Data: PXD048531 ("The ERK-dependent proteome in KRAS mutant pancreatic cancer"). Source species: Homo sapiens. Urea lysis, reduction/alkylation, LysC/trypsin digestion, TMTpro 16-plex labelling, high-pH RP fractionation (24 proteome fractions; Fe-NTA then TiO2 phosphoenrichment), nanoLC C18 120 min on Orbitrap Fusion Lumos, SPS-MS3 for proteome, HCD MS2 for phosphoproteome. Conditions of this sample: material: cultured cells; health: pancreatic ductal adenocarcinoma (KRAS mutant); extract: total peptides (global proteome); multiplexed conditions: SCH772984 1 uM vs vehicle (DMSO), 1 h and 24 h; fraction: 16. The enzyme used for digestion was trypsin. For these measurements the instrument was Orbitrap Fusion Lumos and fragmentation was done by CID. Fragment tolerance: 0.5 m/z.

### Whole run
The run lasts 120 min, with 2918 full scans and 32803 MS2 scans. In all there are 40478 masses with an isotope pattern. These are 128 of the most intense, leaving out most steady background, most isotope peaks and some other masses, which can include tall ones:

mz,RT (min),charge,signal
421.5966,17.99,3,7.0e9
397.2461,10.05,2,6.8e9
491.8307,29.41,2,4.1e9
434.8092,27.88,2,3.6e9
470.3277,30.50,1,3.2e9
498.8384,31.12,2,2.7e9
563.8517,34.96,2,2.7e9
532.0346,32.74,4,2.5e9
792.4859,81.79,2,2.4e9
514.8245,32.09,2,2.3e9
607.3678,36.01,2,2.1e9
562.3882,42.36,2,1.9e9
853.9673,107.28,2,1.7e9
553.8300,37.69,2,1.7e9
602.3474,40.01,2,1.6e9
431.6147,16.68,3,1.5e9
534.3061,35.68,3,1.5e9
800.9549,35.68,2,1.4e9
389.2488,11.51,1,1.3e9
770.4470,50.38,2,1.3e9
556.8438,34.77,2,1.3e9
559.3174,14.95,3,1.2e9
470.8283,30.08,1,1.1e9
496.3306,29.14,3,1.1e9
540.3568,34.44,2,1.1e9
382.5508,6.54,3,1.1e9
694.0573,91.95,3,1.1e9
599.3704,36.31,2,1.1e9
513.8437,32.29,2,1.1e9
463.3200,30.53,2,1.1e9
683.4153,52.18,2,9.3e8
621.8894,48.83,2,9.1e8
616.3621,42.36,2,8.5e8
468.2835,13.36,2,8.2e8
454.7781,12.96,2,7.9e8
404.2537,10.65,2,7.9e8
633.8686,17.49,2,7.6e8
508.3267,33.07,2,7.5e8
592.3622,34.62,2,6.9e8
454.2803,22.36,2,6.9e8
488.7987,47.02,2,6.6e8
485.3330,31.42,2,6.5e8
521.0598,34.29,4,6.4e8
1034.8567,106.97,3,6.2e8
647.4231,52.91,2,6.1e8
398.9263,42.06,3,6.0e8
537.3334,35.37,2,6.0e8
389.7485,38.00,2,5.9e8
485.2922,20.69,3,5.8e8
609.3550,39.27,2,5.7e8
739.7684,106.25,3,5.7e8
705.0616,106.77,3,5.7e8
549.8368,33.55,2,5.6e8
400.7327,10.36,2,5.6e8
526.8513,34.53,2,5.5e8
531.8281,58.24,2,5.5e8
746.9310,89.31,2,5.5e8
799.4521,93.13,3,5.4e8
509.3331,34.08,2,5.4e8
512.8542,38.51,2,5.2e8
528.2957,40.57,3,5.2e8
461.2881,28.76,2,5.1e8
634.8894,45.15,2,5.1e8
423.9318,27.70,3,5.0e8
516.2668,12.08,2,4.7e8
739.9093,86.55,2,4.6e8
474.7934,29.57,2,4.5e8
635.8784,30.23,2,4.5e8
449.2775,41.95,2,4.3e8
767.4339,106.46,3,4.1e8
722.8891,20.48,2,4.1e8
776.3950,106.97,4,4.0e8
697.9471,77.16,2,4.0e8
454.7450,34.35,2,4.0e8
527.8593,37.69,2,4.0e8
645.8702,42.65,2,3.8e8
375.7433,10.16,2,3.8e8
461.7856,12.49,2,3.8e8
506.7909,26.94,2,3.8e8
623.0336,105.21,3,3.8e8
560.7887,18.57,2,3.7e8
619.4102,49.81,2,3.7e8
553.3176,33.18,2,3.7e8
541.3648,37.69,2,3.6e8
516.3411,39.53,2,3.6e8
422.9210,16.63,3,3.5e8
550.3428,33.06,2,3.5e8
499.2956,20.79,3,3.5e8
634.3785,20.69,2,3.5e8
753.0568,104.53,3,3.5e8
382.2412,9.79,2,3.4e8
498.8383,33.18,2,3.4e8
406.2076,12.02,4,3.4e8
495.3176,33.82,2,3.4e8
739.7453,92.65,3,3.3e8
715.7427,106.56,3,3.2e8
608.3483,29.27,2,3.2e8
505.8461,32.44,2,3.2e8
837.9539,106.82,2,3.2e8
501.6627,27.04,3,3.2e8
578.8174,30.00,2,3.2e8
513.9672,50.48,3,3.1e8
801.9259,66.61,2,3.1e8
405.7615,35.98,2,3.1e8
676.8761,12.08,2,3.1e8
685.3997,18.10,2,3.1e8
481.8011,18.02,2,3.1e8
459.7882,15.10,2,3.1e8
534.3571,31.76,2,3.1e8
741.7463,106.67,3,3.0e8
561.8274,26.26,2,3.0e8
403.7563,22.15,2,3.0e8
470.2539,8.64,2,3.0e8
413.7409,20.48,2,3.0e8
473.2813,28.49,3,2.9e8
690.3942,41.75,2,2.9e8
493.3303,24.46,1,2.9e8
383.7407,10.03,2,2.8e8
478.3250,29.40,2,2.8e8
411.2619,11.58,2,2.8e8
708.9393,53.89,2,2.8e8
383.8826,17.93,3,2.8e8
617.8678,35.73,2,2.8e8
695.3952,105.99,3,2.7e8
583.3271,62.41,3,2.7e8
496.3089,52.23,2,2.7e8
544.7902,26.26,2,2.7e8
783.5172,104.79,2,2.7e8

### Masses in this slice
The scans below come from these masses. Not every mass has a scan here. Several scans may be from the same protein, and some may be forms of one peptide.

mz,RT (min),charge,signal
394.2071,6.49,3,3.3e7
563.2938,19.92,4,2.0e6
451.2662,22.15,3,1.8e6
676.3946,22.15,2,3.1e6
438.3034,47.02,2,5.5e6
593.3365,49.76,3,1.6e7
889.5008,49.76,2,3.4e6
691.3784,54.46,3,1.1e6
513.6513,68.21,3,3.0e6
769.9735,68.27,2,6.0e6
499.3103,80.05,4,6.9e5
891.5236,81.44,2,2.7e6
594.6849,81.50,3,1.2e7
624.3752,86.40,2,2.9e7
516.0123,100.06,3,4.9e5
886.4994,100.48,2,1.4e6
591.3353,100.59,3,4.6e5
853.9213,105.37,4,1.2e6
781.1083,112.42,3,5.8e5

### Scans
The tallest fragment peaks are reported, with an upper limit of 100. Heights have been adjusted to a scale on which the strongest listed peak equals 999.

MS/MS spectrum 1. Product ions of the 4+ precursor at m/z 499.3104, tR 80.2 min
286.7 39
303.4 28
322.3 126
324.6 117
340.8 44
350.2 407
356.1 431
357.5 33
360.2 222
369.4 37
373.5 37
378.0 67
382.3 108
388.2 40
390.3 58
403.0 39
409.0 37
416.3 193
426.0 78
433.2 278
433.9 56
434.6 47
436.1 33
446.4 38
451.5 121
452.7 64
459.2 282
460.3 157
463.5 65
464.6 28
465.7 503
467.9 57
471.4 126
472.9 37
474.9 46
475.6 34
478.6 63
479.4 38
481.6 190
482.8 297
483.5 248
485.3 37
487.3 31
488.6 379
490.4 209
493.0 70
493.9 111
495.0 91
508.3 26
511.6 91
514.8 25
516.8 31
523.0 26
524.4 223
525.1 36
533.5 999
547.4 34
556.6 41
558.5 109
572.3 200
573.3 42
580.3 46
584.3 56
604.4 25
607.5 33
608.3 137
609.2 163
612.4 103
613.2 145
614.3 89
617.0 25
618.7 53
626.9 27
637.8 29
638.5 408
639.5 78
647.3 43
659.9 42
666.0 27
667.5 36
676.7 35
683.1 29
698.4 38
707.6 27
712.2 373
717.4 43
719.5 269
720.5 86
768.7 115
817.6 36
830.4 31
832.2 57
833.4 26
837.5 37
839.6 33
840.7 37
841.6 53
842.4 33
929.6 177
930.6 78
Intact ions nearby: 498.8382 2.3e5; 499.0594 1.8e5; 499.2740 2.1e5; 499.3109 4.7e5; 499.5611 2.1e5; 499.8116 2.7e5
Sequences that fit:
- (tmtpro)-K(tmtpro)QVTPLFIHFR (confidence 99%)
Source protein: Aminopeptidase N (ANPEP, P15144)
Annotated peaks: y2 322.3; y5^2 360.2; y3 459.2; y7^2 465.7; b3^2 482.8; b4^2 533.5; y4 572.3; y4 M+1 573.3; b6^2 638.5; b7^2 712.2; y5 719.5; y5 M+1 720.5; b8^2 768.7; y7 929.6; y7 M+1 930.6

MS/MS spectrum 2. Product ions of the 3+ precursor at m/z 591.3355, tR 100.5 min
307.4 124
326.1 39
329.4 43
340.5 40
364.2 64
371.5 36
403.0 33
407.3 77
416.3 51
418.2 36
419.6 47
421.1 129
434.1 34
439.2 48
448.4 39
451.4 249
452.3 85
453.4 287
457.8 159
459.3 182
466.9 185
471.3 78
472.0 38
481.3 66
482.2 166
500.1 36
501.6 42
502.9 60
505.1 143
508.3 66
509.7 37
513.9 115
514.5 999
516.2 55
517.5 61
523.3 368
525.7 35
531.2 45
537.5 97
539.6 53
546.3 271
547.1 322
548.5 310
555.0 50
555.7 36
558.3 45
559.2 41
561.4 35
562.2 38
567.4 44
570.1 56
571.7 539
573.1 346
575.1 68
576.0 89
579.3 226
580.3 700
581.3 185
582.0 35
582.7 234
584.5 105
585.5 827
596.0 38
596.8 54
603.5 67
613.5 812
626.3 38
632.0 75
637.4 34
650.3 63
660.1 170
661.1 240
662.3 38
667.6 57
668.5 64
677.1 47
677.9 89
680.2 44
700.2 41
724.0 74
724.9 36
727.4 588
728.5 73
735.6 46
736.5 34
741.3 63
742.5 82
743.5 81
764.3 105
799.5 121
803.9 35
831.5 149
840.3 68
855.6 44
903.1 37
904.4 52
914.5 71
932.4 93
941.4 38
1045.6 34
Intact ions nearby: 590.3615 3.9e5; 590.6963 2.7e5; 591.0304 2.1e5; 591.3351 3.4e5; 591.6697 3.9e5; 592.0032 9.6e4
Sequences that fit:
- (tmtpro)-YLSYTLNPDLIR (confidence 99%)
Source protein: Aminopeptidase N (ANPEP, P15144)
Annotated peaks: y5^2 307.4; y7^2 421.1; b6-H2O^2 514.5; b6^2 523.3; b7^2 580.3; precursor-H2O^3 585.5; y5 613.5; b3 668.5; y6 727.4; y6 M+1 728.5; b11^2 799.5; b4 831.5; b5 932.4; b6 1045.6

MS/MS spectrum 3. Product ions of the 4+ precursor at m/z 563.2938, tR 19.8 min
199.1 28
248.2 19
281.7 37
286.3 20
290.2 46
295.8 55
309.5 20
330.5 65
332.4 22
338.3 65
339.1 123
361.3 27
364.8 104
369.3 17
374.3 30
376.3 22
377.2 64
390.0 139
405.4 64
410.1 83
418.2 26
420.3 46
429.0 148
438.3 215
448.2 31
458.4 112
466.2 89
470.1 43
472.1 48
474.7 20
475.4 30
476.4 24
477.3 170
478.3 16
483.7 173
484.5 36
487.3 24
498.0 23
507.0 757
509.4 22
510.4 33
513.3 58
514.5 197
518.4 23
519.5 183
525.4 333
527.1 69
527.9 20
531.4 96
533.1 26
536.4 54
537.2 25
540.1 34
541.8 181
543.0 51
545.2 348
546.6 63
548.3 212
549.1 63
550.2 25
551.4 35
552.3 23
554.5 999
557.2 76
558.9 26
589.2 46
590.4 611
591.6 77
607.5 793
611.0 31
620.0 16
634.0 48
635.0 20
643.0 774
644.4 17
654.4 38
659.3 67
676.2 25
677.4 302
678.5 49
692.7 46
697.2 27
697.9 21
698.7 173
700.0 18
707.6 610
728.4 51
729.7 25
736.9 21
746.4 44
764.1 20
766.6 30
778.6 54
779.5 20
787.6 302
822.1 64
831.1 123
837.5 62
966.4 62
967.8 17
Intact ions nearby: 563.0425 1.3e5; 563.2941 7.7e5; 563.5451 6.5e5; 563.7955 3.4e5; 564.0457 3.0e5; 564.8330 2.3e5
Sequences that fit:
- (tmtpro)-DGISC(cam)EASNPHGNK(tmtpro)R (confidence 99%)
Source protein: Basal cell adhesion molecule (BCAM, P50895)
Annotated peaks: y4^2 390.0; b1 420.3; y9^3 429.0; y5^2 458.4; b2 477.3; b2 M+1 478.3; b6^2 483.7; y6^2 507.0; b7^2 519.5; y11^3 525.4; y12^3 554.5; b3 590.4; y2 607.5; y9^2 643.0; b4 677.4; b4 M+1 678.5; y10^2 707.6; y11^2 787.6; y12^2 831.1; b5 837.5; b6 966.4

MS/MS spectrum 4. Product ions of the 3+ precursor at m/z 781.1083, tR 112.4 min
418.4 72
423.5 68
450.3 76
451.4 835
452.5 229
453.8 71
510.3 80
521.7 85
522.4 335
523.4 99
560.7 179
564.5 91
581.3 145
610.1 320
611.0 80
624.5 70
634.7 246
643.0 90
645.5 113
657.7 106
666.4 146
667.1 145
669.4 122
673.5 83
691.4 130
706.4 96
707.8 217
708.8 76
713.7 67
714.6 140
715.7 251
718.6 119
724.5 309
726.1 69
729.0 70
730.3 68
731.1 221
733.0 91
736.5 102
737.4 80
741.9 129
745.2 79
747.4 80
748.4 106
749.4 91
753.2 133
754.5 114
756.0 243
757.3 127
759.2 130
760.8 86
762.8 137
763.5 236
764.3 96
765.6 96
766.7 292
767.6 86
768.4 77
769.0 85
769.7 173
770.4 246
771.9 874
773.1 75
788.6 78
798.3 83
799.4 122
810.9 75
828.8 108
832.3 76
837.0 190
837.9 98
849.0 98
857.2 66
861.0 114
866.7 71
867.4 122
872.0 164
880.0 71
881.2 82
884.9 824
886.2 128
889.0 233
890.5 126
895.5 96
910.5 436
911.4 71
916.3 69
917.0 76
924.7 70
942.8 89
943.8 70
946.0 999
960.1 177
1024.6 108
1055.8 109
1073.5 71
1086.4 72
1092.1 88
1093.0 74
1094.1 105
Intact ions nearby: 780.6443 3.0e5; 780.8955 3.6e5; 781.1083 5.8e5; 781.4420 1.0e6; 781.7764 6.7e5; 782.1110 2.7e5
Sequences that fit:
- (tmtpro)-NLLPATLQLIDTYASFTR (confidence 90%)
Source protein: E3 ubiquitin-protein ligase UBR4 (UBR4, Q5T4S7)
Annotated peaks: y4 510.3; y5 581.3; b3 645.5; b4-H2O 724.5; b12^2 799.4; y15^2 849.0; b13^2 881.2; b15^2 960.1; y9 1073.5

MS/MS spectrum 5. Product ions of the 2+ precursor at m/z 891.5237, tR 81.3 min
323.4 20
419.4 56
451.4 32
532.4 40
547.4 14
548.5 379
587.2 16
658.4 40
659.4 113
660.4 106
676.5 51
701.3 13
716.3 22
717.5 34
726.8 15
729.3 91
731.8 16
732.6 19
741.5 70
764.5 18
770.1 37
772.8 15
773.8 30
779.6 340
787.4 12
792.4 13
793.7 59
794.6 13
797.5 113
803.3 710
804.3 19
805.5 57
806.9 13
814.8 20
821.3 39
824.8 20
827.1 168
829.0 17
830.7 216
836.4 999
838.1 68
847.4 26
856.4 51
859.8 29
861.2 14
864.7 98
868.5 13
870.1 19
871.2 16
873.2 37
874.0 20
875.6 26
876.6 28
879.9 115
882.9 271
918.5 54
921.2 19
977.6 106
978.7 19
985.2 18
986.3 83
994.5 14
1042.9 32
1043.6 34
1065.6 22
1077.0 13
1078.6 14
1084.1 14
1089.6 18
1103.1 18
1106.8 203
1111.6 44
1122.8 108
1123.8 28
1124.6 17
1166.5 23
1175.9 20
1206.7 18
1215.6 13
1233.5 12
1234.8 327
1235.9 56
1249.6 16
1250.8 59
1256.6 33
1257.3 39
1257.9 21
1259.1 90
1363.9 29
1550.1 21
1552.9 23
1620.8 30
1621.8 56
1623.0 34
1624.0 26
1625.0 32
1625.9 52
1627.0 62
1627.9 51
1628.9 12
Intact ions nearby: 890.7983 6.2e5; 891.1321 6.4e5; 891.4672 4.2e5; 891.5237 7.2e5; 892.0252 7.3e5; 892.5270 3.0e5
Sequences that fit:
- (tmtpro)-NLQGFLEQPK(tmtpro) (confidence 99%)
Source protein: E3 ubiquitin-protein ligase UBR4 (UBR4, Q5T4S7)
Annotated peaks: b1 419.4; y1 451.4; b2 532.4; y2 548.5; y3-NH3 659.4; y3 676.5; b4 717.5; y4 805.5; b5 864.7; precursor-H2O^2 882.9; y5 918.5; b6 977.6; b6 M+1 978.7; b7 1106.8; y7 1122.8; y7 M+1 1123.8; b8 1234.8; b8 M+1 1235.9; y8 1250.8; y9 1363.9

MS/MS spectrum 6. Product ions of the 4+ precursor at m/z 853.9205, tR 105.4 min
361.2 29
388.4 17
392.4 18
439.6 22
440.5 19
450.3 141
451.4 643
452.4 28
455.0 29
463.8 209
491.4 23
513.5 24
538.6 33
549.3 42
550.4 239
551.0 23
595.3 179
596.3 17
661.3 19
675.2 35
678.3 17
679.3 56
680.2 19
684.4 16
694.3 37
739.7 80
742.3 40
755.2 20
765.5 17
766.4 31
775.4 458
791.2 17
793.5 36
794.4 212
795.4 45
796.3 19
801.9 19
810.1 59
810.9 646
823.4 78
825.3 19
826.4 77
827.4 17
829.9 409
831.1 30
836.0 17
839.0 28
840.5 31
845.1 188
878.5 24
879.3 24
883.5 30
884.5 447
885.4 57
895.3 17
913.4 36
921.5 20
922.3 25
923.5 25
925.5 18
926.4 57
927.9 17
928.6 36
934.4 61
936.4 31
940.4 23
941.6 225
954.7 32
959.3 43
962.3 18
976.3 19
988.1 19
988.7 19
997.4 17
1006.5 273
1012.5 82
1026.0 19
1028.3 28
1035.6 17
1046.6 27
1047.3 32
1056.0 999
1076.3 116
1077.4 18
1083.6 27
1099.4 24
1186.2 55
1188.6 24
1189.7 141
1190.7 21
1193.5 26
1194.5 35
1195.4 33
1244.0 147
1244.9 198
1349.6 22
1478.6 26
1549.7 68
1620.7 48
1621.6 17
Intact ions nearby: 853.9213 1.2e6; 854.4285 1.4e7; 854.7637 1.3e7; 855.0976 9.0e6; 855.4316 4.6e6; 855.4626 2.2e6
Sequences that fit:
- (tmtpro)-TDPFIFPEC(cam)PHVYFC(cam)GNTPSFGSK(tmtpro) (confidence 99%)
Source protein: DNA polymerase delta subunit 2 (POLD2, P49005)
Annotated peaks: y1 451.4; y1 M+1 452.4; y6^2 463.8; y2 538.6; y3 595.3; y3 M+1 596.3; b11^2 823.4; y5 829.9; y5 M+1 831.1; b5 878.5; y13^2 884.5; b13^2 954.7; b14^2 1028.3; b18^2 1244.0

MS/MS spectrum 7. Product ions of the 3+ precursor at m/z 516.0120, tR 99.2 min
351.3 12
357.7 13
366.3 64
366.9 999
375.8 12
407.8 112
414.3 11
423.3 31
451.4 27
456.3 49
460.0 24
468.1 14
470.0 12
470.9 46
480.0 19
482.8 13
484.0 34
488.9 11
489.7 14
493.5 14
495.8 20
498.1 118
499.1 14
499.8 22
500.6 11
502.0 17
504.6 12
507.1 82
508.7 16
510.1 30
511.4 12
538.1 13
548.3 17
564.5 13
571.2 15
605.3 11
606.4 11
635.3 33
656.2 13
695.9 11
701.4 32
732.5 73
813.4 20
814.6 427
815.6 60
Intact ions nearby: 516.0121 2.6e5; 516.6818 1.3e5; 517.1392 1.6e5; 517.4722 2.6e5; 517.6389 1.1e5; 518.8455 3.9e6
Sequences that fit:
- (tmtpro)-ILGILPPSK(tmtpro) (confidence 99%)
Source protein: E3 ubiquitin-protein ligase UBR4 (UBR4, Q5T4S7)
Annotated peaks: y4^2 366.9; b5^2 407.8; y5^2 423.3; y1 451.4; b6^2 456.3; y6-H2O^2 470.9; b7-H2O^2 495.8; y3 635.3; b4 701.4; y4 732.5; b5 814.6; b5 M+1 815.6

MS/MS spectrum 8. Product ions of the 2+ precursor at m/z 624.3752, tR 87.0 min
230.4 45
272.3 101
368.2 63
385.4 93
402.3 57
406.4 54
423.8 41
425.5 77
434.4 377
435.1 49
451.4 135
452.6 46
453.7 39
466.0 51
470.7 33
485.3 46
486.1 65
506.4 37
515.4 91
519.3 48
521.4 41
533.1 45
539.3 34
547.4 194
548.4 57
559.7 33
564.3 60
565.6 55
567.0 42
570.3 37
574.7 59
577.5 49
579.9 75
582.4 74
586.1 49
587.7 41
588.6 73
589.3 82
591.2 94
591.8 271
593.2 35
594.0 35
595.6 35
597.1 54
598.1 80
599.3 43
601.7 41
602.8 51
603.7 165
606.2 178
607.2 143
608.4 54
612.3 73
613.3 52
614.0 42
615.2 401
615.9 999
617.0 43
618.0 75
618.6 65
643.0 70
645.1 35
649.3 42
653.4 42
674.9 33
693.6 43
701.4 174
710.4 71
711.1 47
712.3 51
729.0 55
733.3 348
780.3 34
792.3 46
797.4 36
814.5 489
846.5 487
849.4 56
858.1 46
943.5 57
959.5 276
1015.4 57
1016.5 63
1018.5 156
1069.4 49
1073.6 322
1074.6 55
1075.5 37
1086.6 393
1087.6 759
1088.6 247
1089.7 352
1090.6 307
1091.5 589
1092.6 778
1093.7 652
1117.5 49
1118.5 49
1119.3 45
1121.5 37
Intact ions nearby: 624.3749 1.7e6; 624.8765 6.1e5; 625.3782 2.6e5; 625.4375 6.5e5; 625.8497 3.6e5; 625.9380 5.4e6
Sequences that fit:
- (tmtpro)-ELWILNR (confidence 99%)
Source protein: Aminopeptidase N (ANPEP, P15144)
Annotated peaks: y3 402.3; b1 434.4; y4 515.4; a2 519.3; b2 547.4; b2 M+1 548.4; precursor-H2O^2 615.2; y5 701.4; b3 733.3; y6 814.5; b4 846.5; b5 959.5; b6 1073.6; b6 M+1 1074.6

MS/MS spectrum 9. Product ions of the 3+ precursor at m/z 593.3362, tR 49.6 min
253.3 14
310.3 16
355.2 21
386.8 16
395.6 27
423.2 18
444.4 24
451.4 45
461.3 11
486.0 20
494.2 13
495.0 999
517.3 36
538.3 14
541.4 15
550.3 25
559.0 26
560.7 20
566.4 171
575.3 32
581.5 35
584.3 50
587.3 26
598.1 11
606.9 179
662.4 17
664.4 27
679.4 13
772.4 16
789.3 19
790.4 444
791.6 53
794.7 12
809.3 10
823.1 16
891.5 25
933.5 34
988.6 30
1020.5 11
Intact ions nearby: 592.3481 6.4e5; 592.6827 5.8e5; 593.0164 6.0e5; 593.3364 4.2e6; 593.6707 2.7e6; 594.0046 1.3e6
Sequences that fit:
- (tmtpro)-GVGGSQPPDIDK(tmtpro) (confidence 99%)
Source protein: Aminopeptidase N (ANPEP, P15144)
Annotated peaks: b7^2 444.4; y1 451.4; b2 461.3; y6^2 495.0; y7^2 559.0; y2 566.4; b4 575.3; precursor-H2O^3 587.3; b10^2 606.9; b11^2 664.4; b6 790.4; b6 M+1 791.6; y5 891.5; y6 988.6

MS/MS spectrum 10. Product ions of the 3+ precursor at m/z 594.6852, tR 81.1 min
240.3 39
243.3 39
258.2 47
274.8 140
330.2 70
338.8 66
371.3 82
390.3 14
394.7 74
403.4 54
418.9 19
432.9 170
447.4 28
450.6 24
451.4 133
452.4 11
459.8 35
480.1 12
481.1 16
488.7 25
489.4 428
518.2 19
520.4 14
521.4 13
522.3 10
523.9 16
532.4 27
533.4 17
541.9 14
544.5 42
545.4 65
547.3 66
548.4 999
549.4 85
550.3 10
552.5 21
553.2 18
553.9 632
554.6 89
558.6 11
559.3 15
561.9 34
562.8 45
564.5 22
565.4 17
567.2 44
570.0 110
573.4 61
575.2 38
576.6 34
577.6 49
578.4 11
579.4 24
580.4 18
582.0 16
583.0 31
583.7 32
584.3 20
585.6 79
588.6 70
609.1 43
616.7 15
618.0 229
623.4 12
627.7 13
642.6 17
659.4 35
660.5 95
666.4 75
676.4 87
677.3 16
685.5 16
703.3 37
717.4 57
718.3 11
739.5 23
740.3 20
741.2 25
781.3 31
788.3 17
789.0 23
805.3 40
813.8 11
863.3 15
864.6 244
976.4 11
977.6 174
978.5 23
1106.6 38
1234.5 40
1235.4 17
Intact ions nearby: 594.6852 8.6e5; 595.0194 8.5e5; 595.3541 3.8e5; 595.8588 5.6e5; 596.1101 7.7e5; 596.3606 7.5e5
The same neutral mass as scan 5, in a different charge state and at about the same time. Recurring here: scan 5's b2, b4, b5, b6, b7, y1, y2 and y3.
Sequences that fit:
- (tmtpro)-NLQGFLEQPK(tmtpro) (confidence 99%)
Source protein: E3 ubiquitin-protein ligase UBR4 (UBR4, Q5T4S7)
Annotated peaks: y2^2 274.8; b5^2 432.9; y1 451.4; y1 M+1 452.4; y5^2 459.8; b6^2 489.4; b2 532.4; y2 548.4; y2 M+1 549.4; b7^2 553.9; y7^2 561.9; b8^2 618.0; y3-NH3 659.4; b3 660.5; b9^2 666.4; y3 676.4; y3 M+1 677.3; b4 717.4; b4 M+1 718.3; b5 864.6; b6 977.6; b6 M+1 978.5; b7 1106.6

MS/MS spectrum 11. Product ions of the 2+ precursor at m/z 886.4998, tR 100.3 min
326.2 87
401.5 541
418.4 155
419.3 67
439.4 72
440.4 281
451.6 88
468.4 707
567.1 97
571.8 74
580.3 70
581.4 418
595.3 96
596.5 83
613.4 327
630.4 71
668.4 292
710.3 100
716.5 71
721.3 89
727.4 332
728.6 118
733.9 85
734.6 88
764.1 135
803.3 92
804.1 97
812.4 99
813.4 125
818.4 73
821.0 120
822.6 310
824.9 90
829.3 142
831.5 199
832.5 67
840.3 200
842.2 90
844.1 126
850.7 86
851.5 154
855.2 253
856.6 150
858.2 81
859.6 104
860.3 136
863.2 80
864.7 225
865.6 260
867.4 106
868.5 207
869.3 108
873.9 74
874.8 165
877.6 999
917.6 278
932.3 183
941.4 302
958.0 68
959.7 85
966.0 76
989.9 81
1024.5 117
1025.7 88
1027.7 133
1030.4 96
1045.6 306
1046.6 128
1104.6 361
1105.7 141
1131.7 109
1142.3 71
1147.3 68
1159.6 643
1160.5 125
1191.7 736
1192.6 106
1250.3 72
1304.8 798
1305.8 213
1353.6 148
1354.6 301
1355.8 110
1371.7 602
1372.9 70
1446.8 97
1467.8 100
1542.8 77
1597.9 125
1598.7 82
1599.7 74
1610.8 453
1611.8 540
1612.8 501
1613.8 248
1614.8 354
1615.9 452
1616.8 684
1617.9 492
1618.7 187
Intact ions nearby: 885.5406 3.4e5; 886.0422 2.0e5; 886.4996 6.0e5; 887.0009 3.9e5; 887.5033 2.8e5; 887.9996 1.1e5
Same neutral mass as scan 2, in a different charge state and at about the same time. Shared peaks include that scan's b3, b4, b6, y5 and y6.
Sequences that fit:
- (tmtpro)-YLSYTLNPDLIR (confidence 99%)
Source protein: Aminopeptidase N (ANPEP, P15144)
Annotated peaks: y3 401.5; a1 440.4; b1 468.4; b2 581.4; y5-H2O 595.3; y5 613.4; b3 668.4; y6 727.4; b4-H2O 813.4; b4 831.5; b4 M+1 832.5; precursor-H2O^2 877.6; y8 941.4; b6-H2O 1027.7; b6 1045.6; b6 M+1 1046.6; y9 1104.6; y9 M+1 1105.7; a7 1131.7; b7 1159.6; b7 M+1 1160.5; y10 1191.7; y10 M+1 1192.6; y11 1304.8; y11 M+1 1305.8; b9-H2O 1353.6; b9 1371.7; b9 M+1 1372.9; b10-NH3 1467.8; b11 1597.9; b11 M+1 1598.7

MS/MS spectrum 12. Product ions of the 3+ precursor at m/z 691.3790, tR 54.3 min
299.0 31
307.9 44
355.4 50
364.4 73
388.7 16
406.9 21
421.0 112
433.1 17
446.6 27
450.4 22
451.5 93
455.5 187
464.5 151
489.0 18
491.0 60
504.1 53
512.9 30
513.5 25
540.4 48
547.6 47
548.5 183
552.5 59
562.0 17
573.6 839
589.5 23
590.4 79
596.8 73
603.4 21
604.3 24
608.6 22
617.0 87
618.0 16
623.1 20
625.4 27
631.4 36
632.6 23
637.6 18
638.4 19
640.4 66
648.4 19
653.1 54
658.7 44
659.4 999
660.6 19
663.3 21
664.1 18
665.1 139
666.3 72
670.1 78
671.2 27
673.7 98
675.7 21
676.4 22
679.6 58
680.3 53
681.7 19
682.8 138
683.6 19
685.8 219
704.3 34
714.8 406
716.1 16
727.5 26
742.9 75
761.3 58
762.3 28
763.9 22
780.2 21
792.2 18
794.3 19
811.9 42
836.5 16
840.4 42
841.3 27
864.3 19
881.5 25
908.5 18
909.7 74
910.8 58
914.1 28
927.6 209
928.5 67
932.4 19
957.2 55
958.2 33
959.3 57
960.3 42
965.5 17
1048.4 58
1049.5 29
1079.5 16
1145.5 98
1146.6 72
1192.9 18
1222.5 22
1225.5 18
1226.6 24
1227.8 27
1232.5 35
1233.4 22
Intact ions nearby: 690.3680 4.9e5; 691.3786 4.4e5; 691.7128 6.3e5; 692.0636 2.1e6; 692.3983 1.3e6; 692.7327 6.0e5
Sequences that fit:
- (tmtpro)-AHTLLSPPSANNATFAR (confidence 99%)
Source protein: DNA polymerase delta subunit 2 (POLD2, P49005)
Annotated peaks: b5^2 421.0; b6-H2O^2 455.5; b6^2 464.5; y5-NH3 548.5; y11^2 573.6; y12^2 617.0; b10^2 640.4; y13^2 673.7; precursor-H2O^3 685.8; b4 727.5; b6 927.6; b6 M+1 928.5; y10 1048.4; y10 M+1 1049.5; y11 1145.5; y11 M+1 1146.6; y12 1232.5; y12 M+1 1233.4

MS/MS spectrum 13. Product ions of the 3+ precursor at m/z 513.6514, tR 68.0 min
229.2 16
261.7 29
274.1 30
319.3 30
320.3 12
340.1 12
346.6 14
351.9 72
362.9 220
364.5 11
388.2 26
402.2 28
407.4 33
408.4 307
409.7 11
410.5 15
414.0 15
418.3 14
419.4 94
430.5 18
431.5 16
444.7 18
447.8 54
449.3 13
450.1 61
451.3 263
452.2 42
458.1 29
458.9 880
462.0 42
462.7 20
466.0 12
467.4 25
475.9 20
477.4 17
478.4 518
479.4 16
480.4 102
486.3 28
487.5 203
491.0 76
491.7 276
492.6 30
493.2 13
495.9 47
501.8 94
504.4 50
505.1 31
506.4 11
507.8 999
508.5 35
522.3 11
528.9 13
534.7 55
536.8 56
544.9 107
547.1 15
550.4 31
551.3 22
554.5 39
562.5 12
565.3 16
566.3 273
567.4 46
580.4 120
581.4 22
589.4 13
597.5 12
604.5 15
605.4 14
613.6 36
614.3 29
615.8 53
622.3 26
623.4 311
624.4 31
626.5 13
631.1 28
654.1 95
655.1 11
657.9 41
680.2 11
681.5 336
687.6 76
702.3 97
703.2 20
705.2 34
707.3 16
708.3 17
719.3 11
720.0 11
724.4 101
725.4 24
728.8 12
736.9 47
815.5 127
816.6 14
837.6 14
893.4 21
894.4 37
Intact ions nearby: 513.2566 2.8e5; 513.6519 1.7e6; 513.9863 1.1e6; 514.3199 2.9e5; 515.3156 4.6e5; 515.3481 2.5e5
Sequences that fit:
- (tmtpro)-GNLLLTGDK(tmtpro) (confidence 99%)
Source protein: E3 ubiquitin-protein ligase UBR4 (UBR4, Q5T4S7)
Annotated peaks: y4^2 362.9; b5^2 408.4; y5^2 419.4; y1 451.3; y1 M+1 452.2; b6^2 458.9; b7-H2O^2 478.4; b7^2 487.5; precursor-H2O^3 507.8; b8^2 544.9; y2 566.3; y2 M+1 567.4; y8-H2O^2 580.4; y3 623.4; y3 M+1 624.4; b4 702.3; b4 M+1 703.2; y4 724.4; y4 M+1 725.4; b5 815.5; b5 M+1 816.6

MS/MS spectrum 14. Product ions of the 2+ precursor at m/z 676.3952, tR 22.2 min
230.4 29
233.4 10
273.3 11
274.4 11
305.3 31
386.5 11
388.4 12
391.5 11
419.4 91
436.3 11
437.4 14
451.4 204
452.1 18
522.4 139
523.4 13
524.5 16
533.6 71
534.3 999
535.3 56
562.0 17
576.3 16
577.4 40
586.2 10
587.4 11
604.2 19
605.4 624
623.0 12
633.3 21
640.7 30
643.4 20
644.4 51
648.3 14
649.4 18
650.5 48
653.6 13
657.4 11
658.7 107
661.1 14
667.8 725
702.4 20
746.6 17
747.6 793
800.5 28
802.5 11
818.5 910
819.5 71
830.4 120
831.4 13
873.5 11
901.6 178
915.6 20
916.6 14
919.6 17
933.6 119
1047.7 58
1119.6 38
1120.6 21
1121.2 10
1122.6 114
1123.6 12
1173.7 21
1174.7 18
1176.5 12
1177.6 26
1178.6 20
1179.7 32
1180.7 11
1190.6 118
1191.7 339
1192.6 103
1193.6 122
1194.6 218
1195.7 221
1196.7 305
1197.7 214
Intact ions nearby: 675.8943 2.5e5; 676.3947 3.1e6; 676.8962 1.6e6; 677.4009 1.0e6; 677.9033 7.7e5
Sequences that fit:
- (tmtpro)-NDAPQAK(tmtpro) (confidence 99%)
Source protein: Zinc finger CCHC domain-containing protein 9 (ZCCHC9, Q8N567)
Annotated peaks: b1 419.4; y1 451.4; y2 522.4; y2 M+1 523.4; b2 534.3; b2 M+1 535.3; a3 577.4; b3 605.4; y3 650.5; precursor-H2O^2 667.8; y4 747.6; y5-H2O 800.5; y5 818.5; y5 M+1 819.5; b5 830.4; b5 M+1 831.4; b6 901.6; y6 933.6

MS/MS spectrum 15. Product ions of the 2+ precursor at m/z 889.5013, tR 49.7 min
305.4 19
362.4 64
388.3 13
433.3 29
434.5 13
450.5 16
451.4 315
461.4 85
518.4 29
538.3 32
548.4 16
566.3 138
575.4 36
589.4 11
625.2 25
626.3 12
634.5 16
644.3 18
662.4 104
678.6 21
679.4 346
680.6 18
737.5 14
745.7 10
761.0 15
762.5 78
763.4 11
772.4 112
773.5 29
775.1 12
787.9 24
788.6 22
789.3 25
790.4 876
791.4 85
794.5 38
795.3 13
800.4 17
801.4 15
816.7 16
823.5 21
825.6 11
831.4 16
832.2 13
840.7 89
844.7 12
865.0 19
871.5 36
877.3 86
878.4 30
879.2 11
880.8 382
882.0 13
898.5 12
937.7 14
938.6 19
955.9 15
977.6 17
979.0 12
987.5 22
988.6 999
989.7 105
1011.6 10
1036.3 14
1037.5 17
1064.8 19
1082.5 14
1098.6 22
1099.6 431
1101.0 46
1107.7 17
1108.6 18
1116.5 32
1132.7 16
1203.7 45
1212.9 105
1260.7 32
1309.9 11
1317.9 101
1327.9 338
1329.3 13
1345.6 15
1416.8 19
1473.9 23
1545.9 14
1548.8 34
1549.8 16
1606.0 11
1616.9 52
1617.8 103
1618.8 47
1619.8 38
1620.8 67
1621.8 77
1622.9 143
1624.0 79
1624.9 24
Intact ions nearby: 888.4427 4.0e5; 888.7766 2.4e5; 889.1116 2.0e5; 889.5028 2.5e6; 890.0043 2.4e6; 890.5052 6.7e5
Same neutral mass as scan 9, in a different charge state and at about the same time. Recurring here: scan 9's b2, b4, b6, y1, y2 and y6.
Sequences that fit:
- (tmtpro)-GVGGSQPPDIDK(tmtpro) (confidence 99%)
Source protein: Aminopeptidase N (ANPEP, P15144)
Annotated peaks: b1 362.4; y1 451.4; b2 461.4; b3 518.4; y2 566.3; b4 575.4; b5 662.4; y3 679.4; y3 M+1 680.6; a6 762.5; b6-H2O 772.4; b6 790.4; b6 M+1 791.4; y4 794.5; precursor-H2O^2 880.8; y6 988.6; y6 M+1 989.7; y7-H2O 1098.6; b9 1099.6; y8 1203.7; b10 1212.9; y9 1260.7; y10 1317.9; b11 1327.9

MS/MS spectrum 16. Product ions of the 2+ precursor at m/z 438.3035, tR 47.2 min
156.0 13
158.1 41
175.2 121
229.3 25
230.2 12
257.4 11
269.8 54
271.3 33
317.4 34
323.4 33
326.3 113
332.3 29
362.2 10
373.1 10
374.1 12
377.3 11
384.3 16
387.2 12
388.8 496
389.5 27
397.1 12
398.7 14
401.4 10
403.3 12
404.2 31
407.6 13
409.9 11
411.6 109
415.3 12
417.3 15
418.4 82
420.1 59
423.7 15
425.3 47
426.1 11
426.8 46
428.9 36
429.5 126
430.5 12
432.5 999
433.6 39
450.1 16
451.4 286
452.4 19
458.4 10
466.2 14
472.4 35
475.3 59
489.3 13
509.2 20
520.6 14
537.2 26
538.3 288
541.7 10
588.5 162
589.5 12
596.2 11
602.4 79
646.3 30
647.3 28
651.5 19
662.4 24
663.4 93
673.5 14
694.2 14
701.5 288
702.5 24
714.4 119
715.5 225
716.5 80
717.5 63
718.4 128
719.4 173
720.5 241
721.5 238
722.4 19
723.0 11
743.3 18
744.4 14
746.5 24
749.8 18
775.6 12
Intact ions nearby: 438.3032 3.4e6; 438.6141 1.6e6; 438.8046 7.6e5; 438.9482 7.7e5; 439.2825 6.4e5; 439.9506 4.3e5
Sequences that fit: no confident match

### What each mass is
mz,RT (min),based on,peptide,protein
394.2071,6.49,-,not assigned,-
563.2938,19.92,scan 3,(tmtpro)-DGISC(cam)EASNPHGNK(tmtpro)R,BCAM
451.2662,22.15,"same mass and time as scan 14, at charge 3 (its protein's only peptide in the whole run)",(tmtpro)-NDAPQAK(tmtpro),ZCCHC9 (rests on one peptide)
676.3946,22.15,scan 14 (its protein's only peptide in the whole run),(tmtpro)-NDAPQAK(tmtpro),ZCCHC9 (rests on one peptide)
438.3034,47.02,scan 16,not assigned,-
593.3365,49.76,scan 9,(tmtpro)-GVGGSQPPDIDK(tmtpro),ANPEP
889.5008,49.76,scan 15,(tmtpro)-GVGGSQPPDIDK(tmtpro),ANPEP
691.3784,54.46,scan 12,(tmtpro)-AHTLLSPPSANNATFAR,POLD2
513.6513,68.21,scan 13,(tmtpro)-GNLLLTGDK(tmtpro),UBR4
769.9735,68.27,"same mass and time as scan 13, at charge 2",(tmtpro)-GNLLLTGDK(tmtpro),UBR4
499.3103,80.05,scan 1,(tmtpro)-K(tmtpro)QVTPLFIHFR,ANPEP
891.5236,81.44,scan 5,(tmtpro)-NLQGFLEQPK(tmtpro),UBR4
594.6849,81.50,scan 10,(tmtpro)-NLQGFLEQPK(tmtpro),UBR4
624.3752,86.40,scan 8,(tmtpro)-ELWILNR,ANPEP
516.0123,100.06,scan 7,(tmtpro)-ILGILPPSK(tmtpro),UBR4
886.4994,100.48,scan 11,(tmtpro)-YLSYTLNPDLIR,ANPEP
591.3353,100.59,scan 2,(tmtpro)-YLSYTLNPDLIR,ANPEP
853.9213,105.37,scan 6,(tmtpro)-TDPFIFPEC(cam)PHVYFC(cam)GNTPSFGSK(tmtpro),POLD2
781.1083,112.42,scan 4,(tmtpro)-NLLPATLQLIDTYASFTR,UBR4

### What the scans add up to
- Scans 1, 2, 8, 9, 11 and 15: 4 peptides of Aminopeptidase N (ANPEP, P15144). These scans cover residues 141-152, 724-734 and 837-855 of its 967 residues.
- Scans 4, 5, 7, 10 and 13: 4 peptides of E3 ubiquitin-protein ligase UBR4 (UBR4, Q5T4S7). These scans cover residues 1009-1017, 1157-1174, 4583-4591 and 5013-5022 of its 5183 residues.
- Scans 6 and 12: 2 peptides of DNA polymerase delta subunit 2 (POLD2, P49005). These scans cover residues 10-26 and 390-413 of its 469 residues.